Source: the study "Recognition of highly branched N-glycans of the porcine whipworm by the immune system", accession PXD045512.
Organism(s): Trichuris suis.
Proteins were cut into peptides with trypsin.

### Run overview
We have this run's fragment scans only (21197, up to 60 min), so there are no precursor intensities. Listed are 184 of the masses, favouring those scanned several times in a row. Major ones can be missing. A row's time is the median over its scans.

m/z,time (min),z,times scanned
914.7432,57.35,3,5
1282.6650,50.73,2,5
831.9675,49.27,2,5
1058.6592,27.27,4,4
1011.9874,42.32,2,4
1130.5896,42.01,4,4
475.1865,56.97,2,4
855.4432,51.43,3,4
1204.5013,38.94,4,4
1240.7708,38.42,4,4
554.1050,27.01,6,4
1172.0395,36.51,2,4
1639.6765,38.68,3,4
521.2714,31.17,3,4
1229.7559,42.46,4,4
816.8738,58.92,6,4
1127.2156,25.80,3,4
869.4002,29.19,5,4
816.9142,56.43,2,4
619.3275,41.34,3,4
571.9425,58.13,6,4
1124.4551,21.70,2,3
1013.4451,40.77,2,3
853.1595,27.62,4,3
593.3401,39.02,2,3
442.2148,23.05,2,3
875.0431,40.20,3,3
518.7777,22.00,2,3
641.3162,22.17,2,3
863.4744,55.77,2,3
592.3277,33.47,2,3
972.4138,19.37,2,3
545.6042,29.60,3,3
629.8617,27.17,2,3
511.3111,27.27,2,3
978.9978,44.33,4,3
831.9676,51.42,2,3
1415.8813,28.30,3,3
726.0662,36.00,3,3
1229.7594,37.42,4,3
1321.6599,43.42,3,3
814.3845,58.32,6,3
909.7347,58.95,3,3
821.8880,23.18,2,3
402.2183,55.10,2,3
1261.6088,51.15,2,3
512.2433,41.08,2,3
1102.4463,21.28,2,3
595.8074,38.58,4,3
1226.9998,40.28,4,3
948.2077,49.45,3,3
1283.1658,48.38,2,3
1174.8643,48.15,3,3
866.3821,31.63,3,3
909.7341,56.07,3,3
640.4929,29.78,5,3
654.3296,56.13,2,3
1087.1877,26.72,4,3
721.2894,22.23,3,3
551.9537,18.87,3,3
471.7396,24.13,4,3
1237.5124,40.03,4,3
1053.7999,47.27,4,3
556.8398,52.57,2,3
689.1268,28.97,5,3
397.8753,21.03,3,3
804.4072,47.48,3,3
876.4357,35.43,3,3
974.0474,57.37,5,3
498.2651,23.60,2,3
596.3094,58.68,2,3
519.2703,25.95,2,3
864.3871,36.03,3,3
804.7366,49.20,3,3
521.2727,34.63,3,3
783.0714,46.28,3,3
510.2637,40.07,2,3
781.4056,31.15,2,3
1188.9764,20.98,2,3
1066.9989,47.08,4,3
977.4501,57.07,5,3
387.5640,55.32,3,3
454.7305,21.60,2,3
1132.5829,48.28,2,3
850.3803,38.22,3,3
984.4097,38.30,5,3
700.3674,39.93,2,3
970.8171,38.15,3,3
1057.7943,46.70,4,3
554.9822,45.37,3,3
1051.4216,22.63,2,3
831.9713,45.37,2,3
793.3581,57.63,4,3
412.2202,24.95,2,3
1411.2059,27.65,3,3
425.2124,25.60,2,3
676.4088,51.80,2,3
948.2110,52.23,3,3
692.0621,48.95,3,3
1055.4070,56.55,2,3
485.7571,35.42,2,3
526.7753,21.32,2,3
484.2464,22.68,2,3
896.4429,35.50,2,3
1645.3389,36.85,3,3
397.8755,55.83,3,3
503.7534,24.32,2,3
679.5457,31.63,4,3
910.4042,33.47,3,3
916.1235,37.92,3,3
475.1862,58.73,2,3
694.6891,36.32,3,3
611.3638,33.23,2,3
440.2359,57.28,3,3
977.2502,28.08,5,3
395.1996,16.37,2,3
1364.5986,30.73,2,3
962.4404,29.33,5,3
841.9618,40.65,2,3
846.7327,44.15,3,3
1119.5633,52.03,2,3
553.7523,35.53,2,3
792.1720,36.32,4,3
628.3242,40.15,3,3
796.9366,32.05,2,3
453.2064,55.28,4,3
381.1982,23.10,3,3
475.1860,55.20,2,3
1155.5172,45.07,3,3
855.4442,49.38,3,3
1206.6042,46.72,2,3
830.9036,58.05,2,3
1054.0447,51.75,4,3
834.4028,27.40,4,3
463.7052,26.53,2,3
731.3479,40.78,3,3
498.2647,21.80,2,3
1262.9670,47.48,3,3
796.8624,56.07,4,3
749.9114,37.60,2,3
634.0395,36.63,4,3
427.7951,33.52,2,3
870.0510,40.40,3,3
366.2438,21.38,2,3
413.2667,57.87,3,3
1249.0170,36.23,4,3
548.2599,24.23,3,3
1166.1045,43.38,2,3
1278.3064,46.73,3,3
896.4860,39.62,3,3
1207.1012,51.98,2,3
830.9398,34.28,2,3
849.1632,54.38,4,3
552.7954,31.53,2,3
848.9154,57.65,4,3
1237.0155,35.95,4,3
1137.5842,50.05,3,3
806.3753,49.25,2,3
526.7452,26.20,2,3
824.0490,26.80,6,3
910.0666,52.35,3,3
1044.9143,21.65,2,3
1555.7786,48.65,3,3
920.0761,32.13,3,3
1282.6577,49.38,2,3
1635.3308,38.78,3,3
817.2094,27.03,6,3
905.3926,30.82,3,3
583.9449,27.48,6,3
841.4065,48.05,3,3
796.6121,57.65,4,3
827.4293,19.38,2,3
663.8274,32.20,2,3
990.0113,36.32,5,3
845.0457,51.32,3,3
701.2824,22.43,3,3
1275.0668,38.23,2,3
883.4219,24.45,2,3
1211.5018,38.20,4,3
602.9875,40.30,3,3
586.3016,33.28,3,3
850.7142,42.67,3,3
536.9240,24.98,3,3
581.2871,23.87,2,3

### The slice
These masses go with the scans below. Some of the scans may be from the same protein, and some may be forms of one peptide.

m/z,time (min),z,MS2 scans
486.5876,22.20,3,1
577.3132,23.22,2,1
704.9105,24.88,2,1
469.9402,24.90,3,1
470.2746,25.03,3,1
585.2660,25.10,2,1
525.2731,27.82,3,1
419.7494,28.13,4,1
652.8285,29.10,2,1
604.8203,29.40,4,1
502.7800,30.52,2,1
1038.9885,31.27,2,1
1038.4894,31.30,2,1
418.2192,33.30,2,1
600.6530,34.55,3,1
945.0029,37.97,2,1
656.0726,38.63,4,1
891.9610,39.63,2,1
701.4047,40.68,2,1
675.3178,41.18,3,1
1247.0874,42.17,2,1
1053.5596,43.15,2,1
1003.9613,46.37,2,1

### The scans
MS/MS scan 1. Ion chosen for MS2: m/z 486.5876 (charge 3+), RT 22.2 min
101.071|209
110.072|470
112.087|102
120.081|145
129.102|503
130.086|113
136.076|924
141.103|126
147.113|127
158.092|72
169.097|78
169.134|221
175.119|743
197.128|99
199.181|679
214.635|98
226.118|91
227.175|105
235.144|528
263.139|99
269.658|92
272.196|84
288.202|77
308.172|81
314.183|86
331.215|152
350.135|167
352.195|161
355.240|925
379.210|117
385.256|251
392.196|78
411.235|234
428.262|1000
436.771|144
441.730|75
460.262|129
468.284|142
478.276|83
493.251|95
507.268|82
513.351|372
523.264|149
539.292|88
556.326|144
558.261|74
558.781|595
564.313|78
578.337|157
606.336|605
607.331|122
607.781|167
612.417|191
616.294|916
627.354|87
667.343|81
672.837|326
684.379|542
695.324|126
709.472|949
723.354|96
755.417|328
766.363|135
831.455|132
Likeliest peptide: IIDAYVAHDERR
Est. probability: 99%
Source protein: procollagen-proline 4-dioxygenase (M513_11518, A0A085LRK3)
Peak labels: imm. H at 110.072 | imm. R-NH3 at 112.087 | imm. Y at 136.076 | y1-NH3 at 158.092 | y1 at 175.119 | a2 at 199.181 | b2 at 227.175 | internal DAY at 350.135 | y6 2+ at 392.196 | y7 2+ at 441.730 | y3 at 460.262 | y8 2+ at 523.264 | y4-NH3 at 558.261 | y9 2+ at 558.781 | y10-NH3 2+ at 607.781 | y10 2+ at 616.294 | y11 2+ at 672.837 | y5-NH3 at 695.324 | y6-NH3 at 766.363
Likely also present: LGHAVGAPAGAQPGVR, 3+, precursor 486.60. Ions: b3 at 308.172 | b4 at 379.210 | y4 at 428.262 | b5 at 478.276 | b7 at 606.336 | y6 at 627.354 | y7 at 684.379 | y8 at 755.417

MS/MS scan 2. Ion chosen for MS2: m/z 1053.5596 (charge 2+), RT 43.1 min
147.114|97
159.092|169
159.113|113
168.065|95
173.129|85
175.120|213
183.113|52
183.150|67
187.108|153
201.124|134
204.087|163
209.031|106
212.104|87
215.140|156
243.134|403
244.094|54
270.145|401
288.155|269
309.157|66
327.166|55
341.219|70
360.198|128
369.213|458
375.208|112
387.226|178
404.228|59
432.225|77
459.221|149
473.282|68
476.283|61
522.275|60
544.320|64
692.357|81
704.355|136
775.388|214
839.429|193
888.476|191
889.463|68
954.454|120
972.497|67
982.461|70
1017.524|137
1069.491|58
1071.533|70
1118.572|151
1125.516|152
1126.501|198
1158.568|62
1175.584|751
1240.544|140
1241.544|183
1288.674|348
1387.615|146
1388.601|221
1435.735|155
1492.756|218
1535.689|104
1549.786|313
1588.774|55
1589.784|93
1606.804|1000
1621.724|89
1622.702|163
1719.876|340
Likeliest peptide: SVTVIGGGFLGTELAC[Carbamidomethyl]ALANR
Est. probability: 99%
Source protein: Pyridine nucleotide-disulfide oxidoreductase (M514_04993, A0A085NNW7)
Peak labels: a2 at 159.113 | internal VT-CO at 173.129 | y1 at 175.120 | internal VT-H2O at 183.113 | b2 at 187.108 | internal VT at 201.124 | b3-H2O at 270.145 | b3 at 288.155 | y3 at 360.198 | b4-H2O at 369.213 | b4 at 387.226 | y4 at 473.282 | y5 at 544.320 | y6 at 704.355 | y7 at 775.388 | y8 at 888.476 | y9 at 1017.524 | y10 at 1118.572 | y11-NH3 at 1158.568 | y11 at 1175.584 | y12 at 1288.674 | y13 at 1435.735 | y14 at 1492.756 | y15 at 1549.786 | y16-H2O at 1588.774 | y16-NH3 at 1589.784 | y16 at 1606.804 | y17 at 1719.876
Likely also present: IEIESFFDGNDFSESLTR, 2+, precursor 1053.49. Ions: b2 at 243.134 | y4 at 476.283 | y6 at 692.357 | y7 at 839.429 | y8 at 954.454 | y10 at 1125.516 | y11 at 1240.544 | y12 at 1387.615 | y14 at 1621.724

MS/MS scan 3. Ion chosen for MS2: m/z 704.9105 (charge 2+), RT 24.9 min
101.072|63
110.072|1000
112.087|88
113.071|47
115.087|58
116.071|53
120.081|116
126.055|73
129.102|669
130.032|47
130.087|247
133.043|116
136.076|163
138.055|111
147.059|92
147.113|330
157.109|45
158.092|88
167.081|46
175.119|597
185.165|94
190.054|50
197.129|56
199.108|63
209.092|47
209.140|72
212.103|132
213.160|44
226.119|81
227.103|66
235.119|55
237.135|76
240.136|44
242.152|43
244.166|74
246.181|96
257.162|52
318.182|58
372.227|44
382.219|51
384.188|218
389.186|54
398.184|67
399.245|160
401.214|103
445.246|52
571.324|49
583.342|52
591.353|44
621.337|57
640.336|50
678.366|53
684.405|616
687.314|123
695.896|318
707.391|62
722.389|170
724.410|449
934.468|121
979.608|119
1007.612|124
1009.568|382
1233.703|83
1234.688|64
Likeliest peptide: NKRPIDLGIPER isolated at M+1
Est. probability: 99%
Source protein: procollagen-proline 4-dioxygenase (M513_11518, A0A085LRK3)
Peak labels: imm. R-NH3 at 112.087 | y1-H2O at 157.109 | y1-NH3 at 158.092 | y1 at 175.119 | b2-NH3 at 226.119 | b3-NH3 at 382.219 | y3-NH3 at 384.188 | b3 at 399.245 | y3 at 401.214 | y5 at 571.324 | y10 2+ at 583.342 | y6 at 684.405 | p-NH3 2+ at 695.896 | b6-NH3 at 707.391 | b6 at 724.410 | a9 at 979.608 | b9 at 1007.612 | y9 at 1009.568 | b11 at 1233.703

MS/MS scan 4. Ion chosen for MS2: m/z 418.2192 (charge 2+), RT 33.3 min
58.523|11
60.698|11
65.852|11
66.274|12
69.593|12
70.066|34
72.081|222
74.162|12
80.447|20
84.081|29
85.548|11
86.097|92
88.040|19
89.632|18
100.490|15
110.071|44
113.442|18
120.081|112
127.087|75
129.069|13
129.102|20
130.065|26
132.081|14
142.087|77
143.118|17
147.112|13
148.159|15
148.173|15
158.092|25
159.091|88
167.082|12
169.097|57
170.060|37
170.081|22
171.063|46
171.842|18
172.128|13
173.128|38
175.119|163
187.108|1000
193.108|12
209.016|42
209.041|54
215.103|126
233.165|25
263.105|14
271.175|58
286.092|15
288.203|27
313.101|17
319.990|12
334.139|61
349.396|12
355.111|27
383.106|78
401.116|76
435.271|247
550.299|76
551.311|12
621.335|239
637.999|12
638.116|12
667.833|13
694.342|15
Likeliest peptide: DVADFLR
Est. probability: 85%
Source protein: Pyridine nucleotide-disulfide oxidoreductase (M514_04993, A0A085NNW7)
Peak labels: imm. V at 72.081 | imm. L/I at 86.097 | a1 at 88.040 | imm. F at 120.081 | y1-NH3 at 158.092 | y1 at 175.119 | a2 at 187.108 | b2 at 215.103 | internal DF at 263.105 | y2-NH3 at 271.175 | y2 at 288.203 | internal ADF at 334.139 | y3 at 435.271 | y4 at 550.299 | y5 at 621.335

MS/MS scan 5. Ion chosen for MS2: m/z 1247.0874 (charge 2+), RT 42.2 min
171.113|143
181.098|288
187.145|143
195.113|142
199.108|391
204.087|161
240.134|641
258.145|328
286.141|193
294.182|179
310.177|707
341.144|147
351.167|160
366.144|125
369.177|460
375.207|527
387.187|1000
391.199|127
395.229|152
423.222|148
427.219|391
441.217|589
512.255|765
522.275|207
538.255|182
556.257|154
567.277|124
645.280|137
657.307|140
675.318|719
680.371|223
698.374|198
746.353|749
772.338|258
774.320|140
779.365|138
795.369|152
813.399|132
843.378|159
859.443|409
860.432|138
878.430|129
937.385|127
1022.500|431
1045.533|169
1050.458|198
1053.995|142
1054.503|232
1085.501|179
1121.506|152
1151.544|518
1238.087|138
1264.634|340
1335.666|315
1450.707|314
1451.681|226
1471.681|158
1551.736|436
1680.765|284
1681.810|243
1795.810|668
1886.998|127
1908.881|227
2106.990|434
Likeliest peptide: EKEPTIDETDALEYLAYAMYK
Est. probability: 99%
Source protein: procollagen-proline 4-dioxygenase (M513_11518, A0A085LRK3)
Peak labels: internal PT-CO at 171.113 | internal PT-H2O at 181.098 | internal PT at 199.108 | b2-H2O at 240.134 | b2 at 258.145 | y2 at 310.177 | b3-H2O at 369.177 | b3 at 387.187 | internal PTID at 427.219 | y3 at 441.217 | y4 at 512.255 | internal PTIDE at 556.257 | b5-H2O at 567.277 | internal PTIDET at 657.307 | y5 at 675.318 | b6 at 698.374 | y6 at 746.353 | b7 at 813.399 | y7 at 859.443 | y8 at 1022.500 | y18 2+ at 1053.995 | y18 2+ M+1 at 1054.503 | y9 at 1151.544 | p-H2O 2+ at 1238.087 | y10 at 1264.634 | y11 at 1335.666 | y12 at 1450.707 | b13 at 1471.681 | y13 at 1551.736 | y14 at 1680.765 | y15 at 1795.810 | y16 at 1908.881 | y18 at 2106.990

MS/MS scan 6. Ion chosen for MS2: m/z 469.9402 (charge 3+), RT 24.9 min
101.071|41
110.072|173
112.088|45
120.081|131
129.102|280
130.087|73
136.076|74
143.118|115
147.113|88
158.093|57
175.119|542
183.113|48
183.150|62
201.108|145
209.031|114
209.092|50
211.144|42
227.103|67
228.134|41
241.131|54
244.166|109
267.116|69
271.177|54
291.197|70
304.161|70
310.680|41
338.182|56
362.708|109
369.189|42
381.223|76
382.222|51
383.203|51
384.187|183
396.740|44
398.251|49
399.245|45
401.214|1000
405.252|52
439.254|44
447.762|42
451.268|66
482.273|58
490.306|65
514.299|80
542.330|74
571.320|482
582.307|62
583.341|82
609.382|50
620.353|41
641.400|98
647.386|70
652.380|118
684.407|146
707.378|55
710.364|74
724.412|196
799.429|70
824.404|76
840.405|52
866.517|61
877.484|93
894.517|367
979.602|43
Likeliest peptide: NKRPIDLGIPER
Est. probability: 99%
Source protein: procollagen-proline 4-dioxygenase (M513_11518, A0A085LRK3)
Peak labels: imm. R-NH3 at 112.088 | y1-NH3 at 158.093 | y1 at 175.119 | internal PI-CO at 183.150 | y3 2+ at 201.108 | internal PE-H2O at 209.092 | internal PI at 211.144 | internal PE at 227.103 | y2 at 304.161 | b6 2+ at 362.708 | b3-NH3 at 382.222 | y3-H2O at 383.203 | y3-NH3 at 384.187 | b3 at 399.245 | y3 at 401.214 | b8-NH3 2+ at 439.254 | b8 2+ at 447.762 | internal RPID at 482.273 | y4 at 514.299 | y5 at 571.320 | y10 2+ at 583.341 | b5 at 609.382 | y11 2+ at 647.386 | y6 at 684.407 | b6-NH3 at 707.378 | b6 at 724.412 | y7 at 799.429 | a8 at 866.517 | b8-NH3 at 877.484 | b8 at 894.517

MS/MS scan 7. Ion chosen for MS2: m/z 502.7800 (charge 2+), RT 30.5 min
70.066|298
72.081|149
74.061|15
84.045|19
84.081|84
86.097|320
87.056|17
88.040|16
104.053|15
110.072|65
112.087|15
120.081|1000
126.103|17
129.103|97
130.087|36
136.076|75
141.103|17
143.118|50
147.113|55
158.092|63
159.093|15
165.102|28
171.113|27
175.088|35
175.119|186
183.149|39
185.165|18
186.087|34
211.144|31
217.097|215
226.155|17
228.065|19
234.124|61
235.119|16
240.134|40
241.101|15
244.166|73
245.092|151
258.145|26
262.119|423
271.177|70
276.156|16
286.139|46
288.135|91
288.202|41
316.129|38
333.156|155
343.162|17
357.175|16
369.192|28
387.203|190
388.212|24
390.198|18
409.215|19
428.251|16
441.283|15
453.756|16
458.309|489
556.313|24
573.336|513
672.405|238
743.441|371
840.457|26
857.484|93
Likeliest peptide: FNAVDGIIR
Est. probability: 99%
Source protein: procollagen-proline 4-dioxygenase (M513_11518, A0A085LRK3)
Peak labels: imm. V at 72.081 | imm. L/I at 86.097 | imm. N at 87.056 | imm. D at 88.040 | imm. R-NH3 at 112.087 | imm. F at 120.081 | internal AV-CO at 143.118 | y1-NH3 at 158.092 | internal AV at 171.113 | y1 at 175.119 | internal NA at 186.087 | a2 at 234.124 | b2-NH3 at 245.092 | b2 at 262.119 | y2-NH3 at 271.177 | internal AVD at 286.139 | y2 at 288.202 | b3-NH3 at 316.129 | b3 at 333.156 | internal AVDG at 343.162 | y4-NH3 at 441.283 | y4 at 458.309 | y5-NH3 at 556.313 | y5 at 573.336 | y6 at 672.405 | y7 at 743.441 | y8-NH3 at 840.457 | y8 at 857.484

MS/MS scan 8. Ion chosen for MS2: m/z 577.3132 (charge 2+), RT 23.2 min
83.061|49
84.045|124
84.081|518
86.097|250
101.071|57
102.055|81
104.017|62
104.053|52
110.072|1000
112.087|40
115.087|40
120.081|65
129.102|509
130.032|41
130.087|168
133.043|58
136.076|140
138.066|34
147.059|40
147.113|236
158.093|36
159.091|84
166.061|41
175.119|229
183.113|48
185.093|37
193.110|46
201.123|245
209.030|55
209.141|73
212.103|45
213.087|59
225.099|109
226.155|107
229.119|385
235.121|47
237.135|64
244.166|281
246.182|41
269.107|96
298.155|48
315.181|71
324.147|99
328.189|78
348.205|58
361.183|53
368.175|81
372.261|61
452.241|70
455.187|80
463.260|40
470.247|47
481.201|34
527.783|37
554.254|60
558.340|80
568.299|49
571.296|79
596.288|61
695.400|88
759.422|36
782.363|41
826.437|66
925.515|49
Likeliest peptide: VEVMHWKPK
Est. probability: 99%
Source protein: procollagen-proline 4-dioxygenase (M513_11518, A0A085LRK3)
Peak labels: imm. E-H2O at 84.045 | imm. K-NH3 at 84.081 | imm. E at 102.055 | imm. M at 104.053 | imm. H at 110.072 | y1-H2O at 129.102 | y1-NH3 at 130.087 | y1 at 147.113 | imm. W at 159.091 | a2 at 201.123 | y2-H2O at 226.155 | b2 at 229.119 | y2 at 244.166 | internal MH at 269.107 | internal WK at 315.181 | internal HW at 324.147 | b3 at 328.189 | y5 2+ at 348.205 | internal VMH at 368.175 | y3 at 372.261 | internal HWK at 452.241 | internal MHW at 455.187 | y7 2+ at 463.260 | y8 2+ at 527.783 | internal VMHW at 554.254 | y4 at 558.340 | b5 at 596.288 | y5 at 695.400 | b6 at 782.363 | y6 at 826.437 | y7 at 925.515

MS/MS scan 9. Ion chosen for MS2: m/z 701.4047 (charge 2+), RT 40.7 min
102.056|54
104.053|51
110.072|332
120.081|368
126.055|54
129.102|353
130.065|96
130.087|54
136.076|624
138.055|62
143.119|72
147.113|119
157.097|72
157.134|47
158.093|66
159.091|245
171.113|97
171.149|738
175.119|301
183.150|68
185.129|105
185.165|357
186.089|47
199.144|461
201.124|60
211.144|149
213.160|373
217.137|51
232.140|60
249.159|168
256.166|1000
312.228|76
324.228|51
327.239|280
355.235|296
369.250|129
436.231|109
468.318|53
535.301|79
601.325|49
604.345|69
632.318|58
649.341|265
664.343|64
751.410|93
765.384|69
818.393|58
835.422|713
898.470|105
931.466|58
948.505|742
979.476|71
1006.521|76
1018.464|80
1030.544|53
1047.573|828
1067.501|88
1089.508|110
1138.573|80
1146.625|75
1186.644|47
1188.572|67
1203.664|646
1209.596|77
Likeliest peptide: VVGVVLWNVFNR
Est. probability: 99%
Source protein: Pyridine nucleotide-disulfide oxidoreductase (M514_04993, A0A085NNW7)
Peak labels: imm. F at 120.081 | internal VG-CO at 129.102 | internal VG at 157.097 | y1-NH3 at 158.093 | imm. W at 159.091 | a2 at 171.149 | y1 at 175.119 | internal VL-CO at 185.165 | b2 at 199.144 | internal VL at 213.160 | b3 at 256.166 | internal VVL at 312.228 | a4 at 327.239 | b4 at 355.235 | internal GVVL at 369.250 | y3 at 436.231 | y4 at 535.301 | y5-NH3 at 632.318 | y5 at 649.341 | y6-NH3 at 818.393 | y6 at 835.422 | y7 at 948.505 | y8-NH3 at 1030.544 | y8 at 1047.573 | y10-NH3 at 1186.644 | y10 at 1203.664

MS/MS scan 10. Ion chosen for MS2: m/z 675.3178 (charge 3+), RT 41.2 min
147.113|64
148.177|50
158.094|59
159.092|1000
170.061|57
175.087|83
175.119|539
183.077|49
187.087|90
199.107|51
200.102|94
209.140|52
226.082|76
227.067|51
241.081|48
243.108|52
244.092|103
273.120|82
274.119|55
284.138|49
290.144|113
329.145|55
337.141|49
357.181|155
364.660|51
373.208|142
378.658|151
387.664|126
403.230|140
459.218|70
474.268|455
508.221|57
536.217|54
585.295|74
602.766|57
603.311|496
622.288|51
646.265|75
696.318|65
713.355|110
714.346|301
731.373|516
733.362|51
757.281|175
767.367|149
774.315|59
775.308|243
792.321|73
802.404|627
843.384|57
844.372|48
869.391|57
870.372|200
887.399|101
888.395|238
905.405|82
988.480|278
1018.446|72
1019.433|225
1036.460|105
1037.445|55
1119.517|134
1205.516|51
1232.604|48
Likeliest peptide: QDFYHTLMWAQEALDR
Est. probability: 99%
Source protein: procollagen-proline 4-dioxygenase (M513_11518, A0A085LRK3)
Peak labels: y1-NH3 at 158.094 | imm. W at 159.092 | y1 at 175.119 | internal AQ at 200.102 | b2-H2O at 226.082 | b2-NH3 at 227.067 | b2 at 244.092 | y2-NH3 at 273.120 | y2 at 290.144 | internal AQE at 329.145 | b5-H2O 2+ at 337.141 | y6-H2O 2+ at 357.181 | b6-H2O 2+ at 387.664 | y3 at 403.230 | y4 at 474.268 | b4-H2O at 536.217 | y5-H2O at 585.295 | b9-H2O 2+ at 602.766 | y5 at 603.311 | y6-H2O at 713.355 | y6-NH3 at 714.346 | y6 at 731.373 | b6-H2O at 774.315 | b6-NH3 at 775.308 | b6 at 792.321 | y7 at 802.404 | b7-H2O at 887.399 | b7-NH3 at 888.395 | b7 at 905.405 | y8 at 988.480 | b8-H2O at 1018.446 | b8-NH3 at 1019.433 | b8 at 1036.460 | y9 at 1119.517 | b9-NH3 at 1205.516 | y10 at 1232.604

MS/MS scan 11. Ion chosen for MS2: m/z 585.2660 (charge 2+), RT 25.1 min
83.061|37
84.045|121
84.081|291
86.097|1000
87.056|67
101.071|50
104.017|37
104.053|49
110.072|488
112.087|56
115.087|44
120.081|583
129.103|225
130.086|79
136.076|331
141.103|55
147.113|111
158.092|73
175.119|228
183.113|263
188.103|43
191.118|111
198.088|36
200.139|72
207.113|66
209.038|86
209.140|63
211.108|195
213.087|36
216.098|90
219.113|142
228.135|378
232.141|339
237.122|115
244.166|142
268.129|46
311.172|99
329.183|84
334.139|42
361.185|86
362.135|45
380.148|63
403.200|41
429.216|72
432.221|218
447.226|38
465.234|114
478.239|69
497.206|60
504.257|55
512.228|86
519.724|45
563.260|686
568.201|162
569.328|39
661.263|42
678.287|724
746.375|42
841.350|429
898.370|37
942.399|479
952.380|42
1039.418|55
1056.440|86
Likeliest peptide: LNTYDMAEGR
Est. probability: 99%
Source protein: procollagen-proline 4-dioxygenase (M513_11518, A0A085LRK3)
Peak labels: imm. E-H2O at 84.045 | imm. L/I at 86.097 | imm. N at 87.056 | imm. M at 104.053 | imm. R-NH3 at 112.087 | imm. Y at 136.076 | y1-NH3 at 158.092 | y1 at 175.119 | internal NT-CO at 188.103 | internal NT-H2O at 198.088 | a2 at 200.139 | b2-NH3 at 211.108 | internal NT at 216.098 | b2 at 228.135 | y2 at 232.141 | b3-H2O at 311.172 | b3 at 329.183 | y3 at 361.185 | internal TYD-H2O at 362.135 | internal TYD at 380.148 | y4 at 432.221 | y9-H2O 2+ at 519.724 | y5 at 563.260 | y6-NH3 at 661.263 | y6 at 678.287 | y7 at 841.350 | y8 at 942.399 | y9-NH3 at 1039.418 | y9 at 1056.440

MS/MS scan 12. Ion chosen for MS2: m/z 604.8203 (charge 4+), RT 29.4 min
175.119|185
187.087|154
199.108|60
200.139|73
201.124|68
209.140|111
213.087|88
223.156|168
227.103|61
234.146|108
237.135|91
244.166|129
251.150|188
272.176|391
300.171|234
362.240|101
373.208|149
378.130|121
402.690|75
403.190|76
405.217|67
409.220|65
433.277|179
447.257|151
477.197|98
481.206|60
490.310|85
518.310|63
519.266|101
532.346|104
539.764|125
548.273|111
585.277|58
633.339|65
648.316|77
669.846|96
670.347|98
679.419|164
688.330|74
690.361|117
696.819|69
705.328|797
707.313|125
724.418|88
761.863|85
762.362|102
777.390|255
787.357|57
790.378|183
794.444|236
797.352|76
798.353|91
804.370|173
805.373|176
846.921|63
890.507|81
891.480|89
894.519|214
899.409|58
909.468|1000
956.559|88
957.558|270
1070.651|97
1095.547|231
Against scan 6, the neutral mass is about 1008.45 Da heavier. Shared peaks include that scan's b6, b8 and y1. Shifted by that mass, divided by the ion's charge: that scan's y3 2+ to 705.328 (y11 2+ here).
Likeliest peptide: NKRPIDLGIPERDTYEALC[Carbamidomethyl]R
Est. probability: 90%
Source protein: procollagen-proline 4-dioxygenase (M513_11518, A0A085LRK3)
Peak labels: y1 at 175.119 | y4 at 519.266 | b16 3+ at 633.339 | y5 at 648.316 | y11-NH3 2+ at 696.819 | y11 2+ at 705.328 | b6 at 724.418 | y12 2+ at 761.863 | y12 2+ M+1 at 762.362 | y13 2+ at 790.378 | b14-H2O 2+ at 794.444 | y14 2+ at 846.921 | b8 at 894.519

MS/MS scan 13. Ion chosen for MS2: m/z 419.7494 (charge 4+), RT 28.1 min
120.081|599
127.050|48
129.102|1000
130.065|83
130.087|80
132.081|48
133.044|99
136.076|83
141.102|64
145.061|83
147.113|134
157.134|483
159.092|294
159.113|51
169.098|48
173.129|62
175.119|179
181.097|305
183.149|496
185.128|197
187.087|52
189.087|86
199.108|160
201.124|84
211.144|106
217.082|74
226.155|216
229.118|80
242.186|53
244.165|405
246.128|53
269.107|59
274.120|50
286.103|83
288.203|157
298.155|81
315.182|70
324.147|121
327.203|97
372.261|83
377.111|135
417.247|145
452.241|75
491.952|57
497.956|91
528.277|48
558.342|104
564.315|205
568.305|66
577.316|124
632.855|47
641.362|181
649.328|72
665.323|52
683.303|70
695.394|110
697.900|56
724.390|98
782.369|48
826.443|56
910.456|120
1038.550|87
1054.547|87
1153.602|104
Against scan 8, the neutral mass is about 522.36 Da heavier. The peaks in common include that scan's y1, y2, y3, y4, y5 and y6.
Likeliest peptide: LAPIKVEVMHWKPK
Est. probability: 99%
Source protein: procollagen-proline 4-dioxygenase (M513_11518, A0A085LRK3)
Peak labels: y1-H2O at 129.102 | y1-NH3 at 130.087 | y1 at 147.113 | a2 at 157.134 | imm. W at 159.092 | b2 at 185.128 | y2-H2O at 226.155 | y2 at 244.165 | y3 at 372.261 | internal HWK at 452.241 | y12 3+ at 497.956 | y4 at 558.342 | y9-H2O 2+ at 568.305 | y9 2+ at 577.316 | y10-NH3 2+ at 632.855 | y10 2+ at 641.362 | y5 at 695.394 | y11 2+ at 697.900 | y6 at 826.443 | y8 at 1054.547 | y9 at 1153.602

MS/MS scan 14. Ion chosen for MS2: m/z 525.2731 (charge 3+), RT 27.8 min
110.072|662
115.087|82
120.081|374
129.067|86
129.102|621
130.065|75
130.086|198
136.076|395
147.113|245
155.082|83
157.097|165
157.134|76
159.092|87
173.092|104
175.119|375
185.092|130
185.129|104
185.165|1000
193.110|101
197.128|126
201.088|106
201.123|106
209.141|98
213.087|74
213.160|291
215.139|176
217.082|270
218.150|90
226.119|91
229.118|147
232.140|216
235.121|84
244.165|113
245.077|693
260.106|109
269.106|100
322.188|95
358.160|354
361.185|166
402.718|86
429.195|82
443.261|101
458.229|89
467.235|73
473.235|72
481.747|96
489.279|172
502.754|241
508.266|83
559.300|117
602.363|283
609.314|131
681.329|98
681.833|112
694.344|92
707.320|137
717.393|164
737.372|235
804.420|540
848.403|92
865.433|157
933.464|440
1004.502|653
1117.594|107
Likeliest peptide: VLDEIAESDLKEGR
Est. probability: 99%
Source protein: Pyridine nucleotide-disulfide oxidoreductase (M514_04993, A0A085NNW7)
Peak labels: y1 at 175.119 | a2 at 185.165 | b2 at 213.160 | y2 at 232.140 | internal LDE at 358.160 | y3 at 361.185 | y7 2+ at 402.718 | internal DEIA at 429.195 | y8-H2O 2+ at 458.229 | y8 2+ at 467.235 | y4 at 489.279 | y9 2+ at 502.754 | y10 2+ at 559.300 | y5 at 602.363 | y12 2+ at 681.329 | y12 2+ M+1 at 681.833 | y6 at 717.393 | y7 at 804.420 | y8 at 933.464 | y9 at 1004.502 | y10 at 1117.594

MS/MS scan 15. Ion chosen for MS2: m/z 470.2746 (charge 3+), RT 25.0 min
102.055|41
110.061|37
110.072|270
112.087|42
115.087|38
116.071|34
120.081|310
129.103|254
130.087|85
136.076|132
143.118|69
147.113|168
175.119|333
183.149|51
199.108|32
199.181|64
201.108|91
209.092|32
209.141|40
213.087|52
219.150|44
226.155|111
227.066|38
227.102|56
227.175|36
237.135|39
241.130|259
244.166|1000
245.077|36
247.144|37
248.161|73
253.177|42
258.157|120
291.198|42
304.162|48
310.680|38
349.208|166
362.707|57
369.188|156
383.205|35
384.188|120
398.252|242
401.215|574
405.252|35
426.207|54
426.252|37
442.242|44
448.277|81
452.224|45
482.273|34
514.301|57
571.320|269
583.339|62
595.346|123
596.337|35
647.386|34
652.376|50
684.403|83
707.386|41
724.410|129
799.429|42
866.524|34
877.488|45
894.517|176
Likeliest peptide: NKRPIDLGIPER isolated at M+1
Est. probability: 99%
Source protein: procollagen-proline 4-dioxygenase (M513_11518, A0A085LRK3)
Peak labels: imm. E at 102.055 | imm. R-NH3 at 112.087 | y1 at 175.119 | y2 at 304.162 | b6 2+ at 362.707 | y3-H2O at 383.205 | y3-NH3 at 384.188 | y3 at 401.215 | internal RPID at 482.273 | y4 at 514.301 | y5 at 571.320 | y10 2+ at 583.339 | y11 2+ at 647.386 | y6 at 684.403 | b6-NH3 at 707.386 | b6 at 724.410 | y7 at 799.429 | a8 at 866.524 | b8-NH3 at 877.488 | b8 at 894.517

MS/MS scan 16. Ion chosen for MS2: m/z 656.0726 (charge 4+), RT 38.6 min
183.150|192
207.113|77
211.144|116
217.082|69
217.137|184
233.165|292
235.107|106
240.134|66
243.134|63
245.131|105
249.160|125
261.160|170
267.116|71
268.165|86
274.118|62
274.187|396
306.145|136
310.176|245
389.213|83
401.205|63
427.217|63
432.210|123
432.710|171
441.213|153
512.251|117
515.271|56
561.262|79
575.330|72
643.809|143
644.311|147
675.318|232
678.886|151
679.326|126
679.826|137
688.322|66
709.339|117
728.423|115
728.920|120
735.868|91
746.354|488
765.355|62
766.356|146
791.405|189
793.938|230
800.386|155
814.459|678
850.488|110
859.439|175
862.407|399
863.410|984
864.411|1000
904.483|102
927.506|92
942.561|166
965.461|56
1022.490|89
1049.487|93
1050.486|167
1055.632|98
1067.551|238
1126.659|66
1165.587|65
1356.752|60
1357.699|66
Relative to scan 5, this peptide measures about 128.10 Da heavier. Shared peaks include scan 5's y2, y3, y4, y5, y6, y7 and y8.
Likeliest peptide: KEKEPTIDETDALEYLAYAMYK
Est. probability: 90%
Source protein: procollagen-proline 4-dioxygenase (M513_11518, A0A085LRK3)
Peak labels: b2-H2O at 240.134 | y2 at 310.176 | y3 at 441.213 | y4 at 512.251 | b11 2+ at 643.809 | b11 2+ M+1 at 644.311 | y5 at 675.318 | b12 2+ at 679.326 | b12 2+ M+1 at 679.826 | b13 2+ at 735.868 | y6 at 746.354 | b14 2+ at 800.386 | y7 at 859.439 | b17-NH3 2+ at 965.461 | y8 at 1022.490
Likely also present: IMYLTDWTLR, 2+, precursor 656.34. Ions: b2 at 245.131 | y4 at 575.330 | y6 at 791.405 | y7 at 904.483 | y8 at 1067.551

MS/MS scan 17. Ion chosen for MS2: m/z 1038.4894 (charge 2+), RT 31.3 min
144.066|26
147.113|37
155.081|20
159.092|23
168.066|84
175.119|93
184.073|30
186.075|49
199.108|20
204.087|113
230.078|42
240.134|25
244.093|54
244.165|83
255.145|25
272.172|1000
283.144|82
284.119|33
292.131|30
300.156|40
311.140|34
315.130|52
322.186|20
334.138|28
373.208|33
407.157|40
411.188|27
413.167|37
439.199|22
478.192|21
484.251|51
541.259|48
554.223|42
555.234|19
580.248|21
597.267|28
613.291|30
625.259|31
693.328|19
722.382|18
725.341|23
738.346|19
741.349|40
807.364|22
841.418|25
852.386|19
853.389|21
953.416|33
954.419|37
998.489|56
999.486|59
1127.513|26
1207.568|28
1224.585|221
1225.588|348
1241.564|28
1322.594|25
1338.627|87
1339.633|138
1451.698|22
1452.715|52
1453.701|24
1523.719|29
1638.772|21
Likeliest peptide: FYQDALNPEGTVQEPDPR
Est. probability: 99%
Source protein: procollagen-proline 4-dioxygenase (M513_11518, A0A085LRK3)
Peak labels: y1 at 175.119 | internal QD at 244.093 | y2-NH3 at 255.145 | y2 at 272.172 | a2 at 283.144 | internal YQ at 292.131 | internal DAL at 300.156 | b2 at 311.140 | internal QDA at 315.130 | internal YQD at 407.157 | b3 at 439.199 | internal YQDA at 478.192 | y4 at 484.251 | b4 at 554.223 | a5 at 597.267 | y5 at 613.291 | b5 at 625.259 | b6 at 738.346 | y6 at 741.349 | b7 at 852.386 | b7 M+1 at 853.389 | y9 at 998.489 | y9 M+1 at 999.486 | y10 at 1127.513 | y11-NH3 at 1207.568 | y11 at 1224.585 | y12 at 1338.627 | y12 M+1 at 1339.633 | y13 at 1451.698

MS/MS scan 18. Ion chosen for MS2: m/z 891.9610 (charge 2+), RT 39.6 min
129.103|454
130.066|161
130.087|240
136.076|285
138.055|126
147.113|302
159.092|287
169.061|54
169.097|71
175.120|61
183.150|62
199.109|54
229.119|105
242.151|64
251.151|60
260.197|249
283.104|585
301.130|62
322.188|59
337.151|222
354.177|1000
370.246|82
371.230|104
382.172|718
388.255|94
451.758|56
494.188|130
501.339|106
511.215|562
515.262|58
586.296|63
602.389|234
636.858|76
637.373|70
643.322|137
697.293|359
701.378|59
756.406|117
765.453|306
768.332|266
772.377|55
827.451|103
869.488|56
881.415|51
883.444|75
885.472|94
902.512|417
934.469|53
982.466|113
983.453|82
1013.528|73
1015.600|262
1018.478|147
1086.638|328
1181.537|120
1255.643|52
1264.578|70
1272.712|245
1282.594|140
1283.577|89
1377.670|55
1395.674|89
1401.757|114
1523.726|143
Likeliest peptide: [Gln->pyro-Glu]-QGNVEWALHYTLQLK
Est. probability: 99%
Source protein: procollagen-proline 4-dioxygenase (M513_11518, A0A085LRK3)
Peak labels: y1-H2O at 129.103 | y1-NH3 at 130.087 | imm. Y at 136.076 | y1 at 147.113 | imm. W at 159.092 | b2 at 169.061 | internal VE at 229.119 | internal LQ at 242.151 | internal LH at 251.151 | y2 at 260.197 | b3 at 283.104 | internal HY at 301.130 | internal ALH at 322.188 | a4 at 354.177 | y3-H2O at 370.246 | y3-NH3 at 371.230 | b4 at 382.172 | y3 at 388.255 | y7 2+ at 451.758 | b5-NH3 at 494.188 | y4 at 501.339 | b5 at 511.215 | internal LHYT at 515.262 | y5 at 602.389 | y10 2+ at 636.858 | b6 at 697.293 | y11 2+ at 701.378 | y6 at 765.453 | b7 at 768.332 | y14-H2O 2+ at 827.451 | b8 at 881.415 | p-NH3 2+ at 883.444 | y7 at 902.512 | y8 at 1015.600 | b9 at 1018.478 | y9 at 1086.638 | b10 at 1181.537 | b11-H2O at 1264.578 | y10 at 1272.712 | b11 at 1282.594 | b12-H2O at 1377.670 | b12 at 1395.674 | y11 at 1401.757 | b13 at 1523.726

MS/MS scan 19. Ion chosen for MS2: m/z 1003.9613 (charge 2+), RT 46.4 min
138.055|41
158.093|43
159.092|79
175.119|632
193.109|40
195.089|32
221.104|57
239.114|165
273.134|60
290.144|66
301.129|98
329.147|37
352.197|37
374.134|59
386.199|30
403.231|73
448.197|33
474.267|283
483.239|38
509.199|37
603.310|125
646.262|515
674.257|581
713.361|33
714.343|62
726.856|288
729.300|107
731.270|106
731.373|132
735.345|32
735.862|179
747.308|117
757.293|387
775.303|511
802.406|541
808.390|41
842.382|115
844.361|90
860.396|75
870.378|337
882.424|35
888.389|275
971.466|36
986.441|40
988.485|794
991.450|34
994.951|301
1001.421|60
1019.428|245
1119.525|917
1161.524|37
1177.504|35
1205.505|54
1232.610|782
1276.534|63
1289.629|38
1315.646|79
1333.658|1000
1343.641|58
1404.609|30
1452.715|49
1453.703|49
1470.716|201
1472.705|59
Compared with scan 10, the neutral mass is about 17.02 Da lighter. Recurring here: scan 10's y3, y4, y5, y6, y7, y8, y9 and y10. Moved by the same mass: scan 10's b6 to 775.303, b7 to 888.389, b8 to 1019.428.
Likeliest peptide: [Gln->pyro-Glu]-QDFYHTLMWAQEALDR
Est. probability: 99%
Source protein: procollagen-proline 4-dioxygenase (M513_11518, A0A085LRK3)
Peak labels: y1-NH3 at 158.093 | imm. W at 159.092 | y1 at 175.119 | internal HT-H2O at 221.104 | internal HT at 239.114 | internal YH-CO at 273.134 | y2 at 290.144 | internal YH at 301.129 | internal AQE at 329.147 | internal HTL at 352.197 | b3 at 374.134 | y3-NH3 at 386.199 | y3 at 403.231 | internal FYH at 448.197 | y4 at 474.267 | internal HTLM at 483.239 | y5 at 603.310 | a5 at 646.262 | b5 at 674.257 | y6-H2O at 713.361 | y6-NH3 at 714.343 | y12-H2O 2+ at 726.856 | y6 at 731.373 | y12 2+ at 735.862 | a6 at 747.308 | b6-H2O at 757.293 | b6 at 775.303 | y7 at 802.406 | y13-H2O 2+ at 808.390 | a7 at 860.396 | b7-H2O at 870.378 | b7 at 888.389 | y8-NH3 at 971.466 | y8 at 988.485 | p-H2O 2+ at 994.951 | b8-H2O at 1001.421 | b8 at 1019.428 | y9 at 1119.525 | b9 at 1205.505 | y10 at 1232.610 | y11-H2O at 1315.646 | y11 at 1333.658 | b11 at 1404.609 | y12-H2O at 1452.715 | y12 at 1470.716

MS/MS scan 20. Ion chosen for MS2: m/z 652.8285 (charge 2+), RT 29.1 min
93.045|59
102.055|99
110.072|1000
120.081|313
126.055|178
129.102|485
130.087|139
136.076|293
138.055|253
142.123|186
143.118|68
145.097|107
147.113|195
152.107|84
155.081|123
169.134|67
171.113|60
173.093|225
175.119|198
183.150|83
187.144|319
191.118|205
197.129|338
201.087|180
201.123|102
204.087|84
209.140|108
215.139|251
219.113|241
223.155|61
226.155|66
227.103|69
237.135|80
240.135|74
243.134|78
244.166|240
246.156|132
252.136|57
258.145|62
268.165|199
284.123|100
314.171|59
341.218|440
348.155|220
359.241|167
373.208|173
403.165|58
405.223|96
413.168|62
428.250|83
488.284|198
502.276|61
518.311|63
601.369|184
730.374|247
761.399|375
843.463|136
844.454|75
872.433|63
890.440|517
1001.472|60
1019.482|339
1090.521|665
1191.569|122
Likeliest peptide: LTAEEC[Carbamidomethyl]LEIAR
Est. probability: 99%
Source protein: procollagen-proline 4-dioxygenase (M513_11518, A0A085LRK3)
Peak labels: imm. E at 102.055 | y1 at 175.119 | a2 at 187.144 | b2-H2O at 197.129 | b2 at 215.139 | y2 at 246.156 | b3-H2O at 268.165 | internal EIA at 314.171 | y3 at 359.241 | internal EC[Carbamidomethyl]L at 403.165 | y4 at 488.284 | y5 at 601.369 | y6 at 761.399 | y7-H2O at 872.433 | y7 at 890.440 | y8-H2O at 1001.472 | y8 at 1019.482 | y9 at 1090.521 | y10 at 1191.569

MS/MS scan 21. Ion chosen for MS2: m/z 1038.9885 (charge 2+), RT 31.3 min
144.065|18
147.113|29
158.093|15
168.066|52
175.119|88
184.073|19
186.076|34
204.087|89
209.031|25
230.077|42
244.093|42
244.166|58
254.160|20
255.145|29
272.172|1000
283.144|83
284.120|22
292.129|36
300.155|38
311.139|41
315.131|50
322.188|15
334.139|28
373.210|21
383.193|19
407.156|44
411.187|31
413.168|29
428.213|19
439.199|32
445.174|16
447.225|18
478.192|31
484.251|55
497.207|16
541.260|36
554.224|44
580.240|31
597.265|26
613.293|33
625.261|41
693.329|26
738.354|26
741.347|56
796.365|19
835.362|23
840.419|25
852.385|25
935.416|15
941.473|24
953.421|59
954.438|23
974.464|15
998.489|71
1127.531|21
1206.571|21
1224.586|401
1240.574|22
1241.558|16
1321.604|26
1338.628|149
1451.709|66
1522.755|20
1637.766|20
Likeliest peptide: FYQDALNPEGTVQEPDPR isolated at M+1
Est. probability: 99%
Source protein: procollagen-proline 4-dioxygenase (M513_11518, A0A085LRK3)
Peak labels: y1-NH3 at 158.093 | y1 at 175.119 | internal QD at 244.093 | y2-H2O at 254.160 | y2-NH3 at 255.145 | y2 at 272.172 | a2 at 283.144 | internal YQ at 292.129 | internal DAL at 300.155 | b2 at 311.139 | internal QDA at 315.131 | internal YQD at 407.156 | internal QDAL at 428.213 | b3 at 439.199 | internal YQDA at 478.192 | y4 at 484.251 | b4 at 554.224 | a5 at 597.265 | y5 at 613.293 | b5 at 625.261 | y6 at 741.347 | b7-NH3 at 835.362 | y7 at 840.419 | b7 at 852.385 | y8 at 941.473 | y9 at 998.489 | y10 at 1127.531 | y11-H2O at 1206.571 | y11 at 1224.586 | y12-NH3 at 1321.604 | y12 at 1338.628 | y13 at 1451.709 | y14 at 1522.755 | y15 at 1637.766

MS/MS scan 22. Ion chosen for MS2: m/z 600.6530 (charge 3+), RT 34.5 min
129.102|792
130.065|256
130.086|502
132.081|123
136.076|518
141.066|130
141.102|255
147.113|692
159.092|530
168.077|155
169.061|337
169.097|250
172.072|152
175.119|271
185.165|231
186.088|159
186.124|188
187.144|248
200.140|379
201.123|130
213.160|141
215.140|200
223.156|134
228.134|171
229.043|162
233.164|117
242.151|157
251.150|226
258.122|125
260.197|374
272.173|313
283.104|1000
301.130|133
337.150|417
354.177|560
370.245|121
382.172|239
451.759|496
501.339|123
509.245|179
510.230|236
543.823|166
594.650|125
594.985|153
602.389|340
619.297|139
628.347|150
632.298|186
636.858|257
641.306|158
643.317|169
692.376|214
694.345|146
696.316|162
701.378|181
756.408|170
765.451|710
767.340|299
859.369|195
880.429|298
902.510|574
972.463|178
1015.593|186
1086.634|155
Compared with scan 18, this peptide measures about 17.03 Da heavier. Recurring here: that scan's y5, y6, y7, y7 2+, y8, y9, y10 2+ and y11 2+. Shifted by that mass: that scan's b2 to 186.088.
Likeliest peptide: QGNVEWALHYTLQLK
Est. probability: 99%
Source protein: procollagen-proline 4-dioxygenase (M513_11518, A0A085LRK3)
Peak labels: y1-H2O at 129.102 | y1-NH3 at 130.086 | imm. Y at 136.076 | y1 at 147.113 | imm. W at 159.092 | b2-H2O at 168.077 | b2-NH3 at 169.061 | internal GN at 172.072 | b2 at 186.088 | internal TL-CO at 187.144 | internal TL at 215.140 | internal LH-CO at 223.156 | internal LQ at 242.151 | internal LH at 251.150 | internal WA at 258.122 | y2 at 260.197 | b3-NH3 at 283.104 | internal HY at 301.130 | y3-H2O at 370.245 | b4-NH3 at 382.172 | y7 2+ at 451.759 | y4 at 501.339 | b9-H2O 2+ at 509.245 | b5-H2O at 510.230 | y9 2+ at 543.823 | p-H2O 3+ at 594.650 | p-H2O 3+ M+1 at 594.985 | y5 at 602.389 | y10-NH3 2+ at 628.347 | y10 2+ at 636.858 | b11-H2O 2+ at 641.306 | y11-H2O 2+ at 692.376 | b6-H2O at 696.316 | y11 2+ at 701.378 | y6 at 765.451 | b7-H2O at 767.340 | b8-H2O at 880.429 | y7 at 902.510 | y8 at 1015.593 | y9 at 1086.634

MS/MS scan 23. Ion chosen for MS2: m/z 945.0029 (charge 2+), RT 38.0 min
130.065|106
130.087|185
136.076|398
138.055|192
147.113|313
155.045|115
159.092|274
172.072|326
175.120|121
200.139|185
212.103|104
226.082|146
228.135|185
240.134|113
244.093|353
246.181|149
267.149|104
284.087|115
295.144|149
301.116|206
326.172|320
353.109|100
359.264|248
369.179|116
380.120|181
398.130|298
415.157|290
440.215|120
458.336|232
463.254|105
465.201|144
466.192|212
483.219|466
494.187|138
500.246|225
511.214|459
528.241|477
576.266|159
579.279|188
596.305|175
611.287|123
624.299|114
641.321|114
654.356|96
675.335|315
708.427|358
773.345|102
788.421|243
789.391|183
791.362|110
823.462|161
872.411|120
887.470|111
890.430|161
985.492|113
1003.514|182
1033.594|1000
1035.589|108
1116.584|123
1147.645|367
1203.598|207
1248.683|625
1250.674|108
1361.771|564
Likeliest peptide: GNENIITNPLDSYVLVK
Est. probability: 99%
Source protein: procollagen-proline 4-dioxygenase (M513_11518, A0A085LRK3)
Peak labels: y1-NH3 at 130.087 | imm. Y at 136.076 | y1 at 147.113 | b2-NH3 at 155.045 | b2 at 172.072 | internal NI-CO at 200.139 | internal NP at 212.103 | internal NE-H2O at 226.082 | internal NI at 228.135 | internal NE at 244.093 | y2 at 246.181 | b3-NH3 at 284.087 | b3 at 301.116 | internal PLD at 326.172 | y3 at 359.264 | b4-NH3 at 398.130 | b4 at 415.157 | internal NPLD at 440.215 | y4 at 458.336 | internal SYVL at 463.254 | internal DSYV at 465.201 | a5 at 500.246 | b5-NH3 at 511.214 | b5 at 528.241 | internal PLDSY at 576.266 | b6-NH3 at 624.299 | b6 at 641.321 | internal PLDSYV at 675.335 | y6 at 708.427 | y7 at 823.462 | y9 at 1033.594 | y10 at 1147.645 | y11 at 1248.683 | y12 at 1361.771

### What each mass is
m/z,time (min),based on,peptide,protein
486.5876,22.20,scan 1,IIDAYVAHDERR,procollagen-proline 4-dioxygenase (A0A085LRK3)
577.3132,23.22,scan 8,VEVMHWKPK,procollagen-proline 4-dioxygenase (A0A085LRK3)
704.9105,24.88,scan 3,NKRPIDLGIPER isolated at M+1,procollagen-proline 4-dioxygenase (A0A085LRK3)
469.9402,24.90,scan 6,NKRPIDLGIPER,procollagen-proline 4-dioxygenase (A0A085LRK3)
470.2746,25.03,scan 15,NKRPIDLGIPER isolated at M+1,procollagen-proline 4-dioxygenase (A0A085LRK3)
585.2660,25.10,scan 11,LNTYDMAEGR,procollagen-proline 4-dioxygenase (A0A085LRK3)
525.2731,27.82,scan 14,VLDEIAESDLKEGR,Pyridine nucleotide-disulfide oxidoreductase (A0A085NNW7)
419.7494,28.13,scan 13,LAPIKVEVMHWKPK,procollagen-proline 4-dioxygenase (A0A085LRK3)
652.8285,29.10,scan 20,LTAEEC[Carbamidomethyl]LEIAR,procollagen-proline 4-dioxygenase (A0A085LRK3)
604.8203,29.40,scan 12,NKRPIDLGIPERDTYEALC[Carbamidomethyl]R,procollagen-proline 4-dioxygenase (A0A085LRK3)
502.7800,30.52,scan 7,FNAVDGIIR,procollagen-proline 4-dioxygenase (A0A085LRK3)
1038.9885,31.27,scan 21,FYQDALNPEGTVQEPDPR isolated at M+1,procollagen-proline 4-dioxygenase (A0A085LRK3)
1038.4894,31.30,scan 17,FYQDALNPEGTVQEPDPR,procollagen-proline 4-dioxygenase (A0A085LRK3)
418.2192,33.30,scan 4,DVADFLR,Pyridine nucleotide-disulfide oxidoreductase (A0A085NNW7)
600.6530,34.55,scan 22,QGNVEWALHYTLQLK,procollagen-proline 4-dioxygenase (A0A085LRK3)
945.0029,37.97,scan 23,GNENIITNPLDSYVLVK,procollagen-proline 4-dioxygenase (A0A085LRK3)
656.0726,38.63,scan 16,KEKEPTIDETDALEYLAYAMYK,procollagen-proline 4-dioxygenase (A0A085LRK3)
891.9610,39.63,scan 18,[Gln->pyro-Glu]-QGNVEWALHYTLQLK,procollagen-proline 4-dioxygenase (A0A085LRK3)
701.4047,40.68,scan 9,VVGVVLWNVFNR,Pyridine nucleotide-disulfide oxidoreductase (A0A085NNW7)
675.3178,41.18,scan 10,QDFYHTLMWAQEALDR,procollagen-proline 4-dioxygenase (A0A085LRK3)
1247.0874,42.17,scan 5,EKEPTIDETDALEYLAYAMYK,procollagen-proline 4-dioxygenase (A0A085LRK3)
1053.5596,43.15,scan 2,SVTVIGGGFLGTELAC[Carbamidomethyl]ALANR,Pyridine nucleotide-disulfide oxidoreductase (A0A085NNW7)
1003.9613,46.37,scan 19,[Gln->pyro-Glu]-QDFYHTLMWAQEALDR,procollagen-proline 4-dioxygenase (A0A085LRK3)

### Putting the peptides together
- Scans 1, 3, 5, 6, 7, 8, 10, 11, 12, 13, 15, 16, 17, 18, 19, 20, 21, 22 and 23: 14 peptides of procollagen-proline 4-dioxygenase (M513_11518, A0A085LRK3). These scans cover residues 46-57, 78-94, 109-117, 151-160, 170-180, 186-201, 204-240, 255-272, 279-298 and 324-337 of its 571 residues.
- Scans 2, 4, 9 and 14: 4 peptides of Pyridine nucleotide-disulfide oxidoreductase (M514_04993, A0A085NNW7). These scans cover residues 282-295, 302-308, 318-338 and 588-599 of its 633 residues.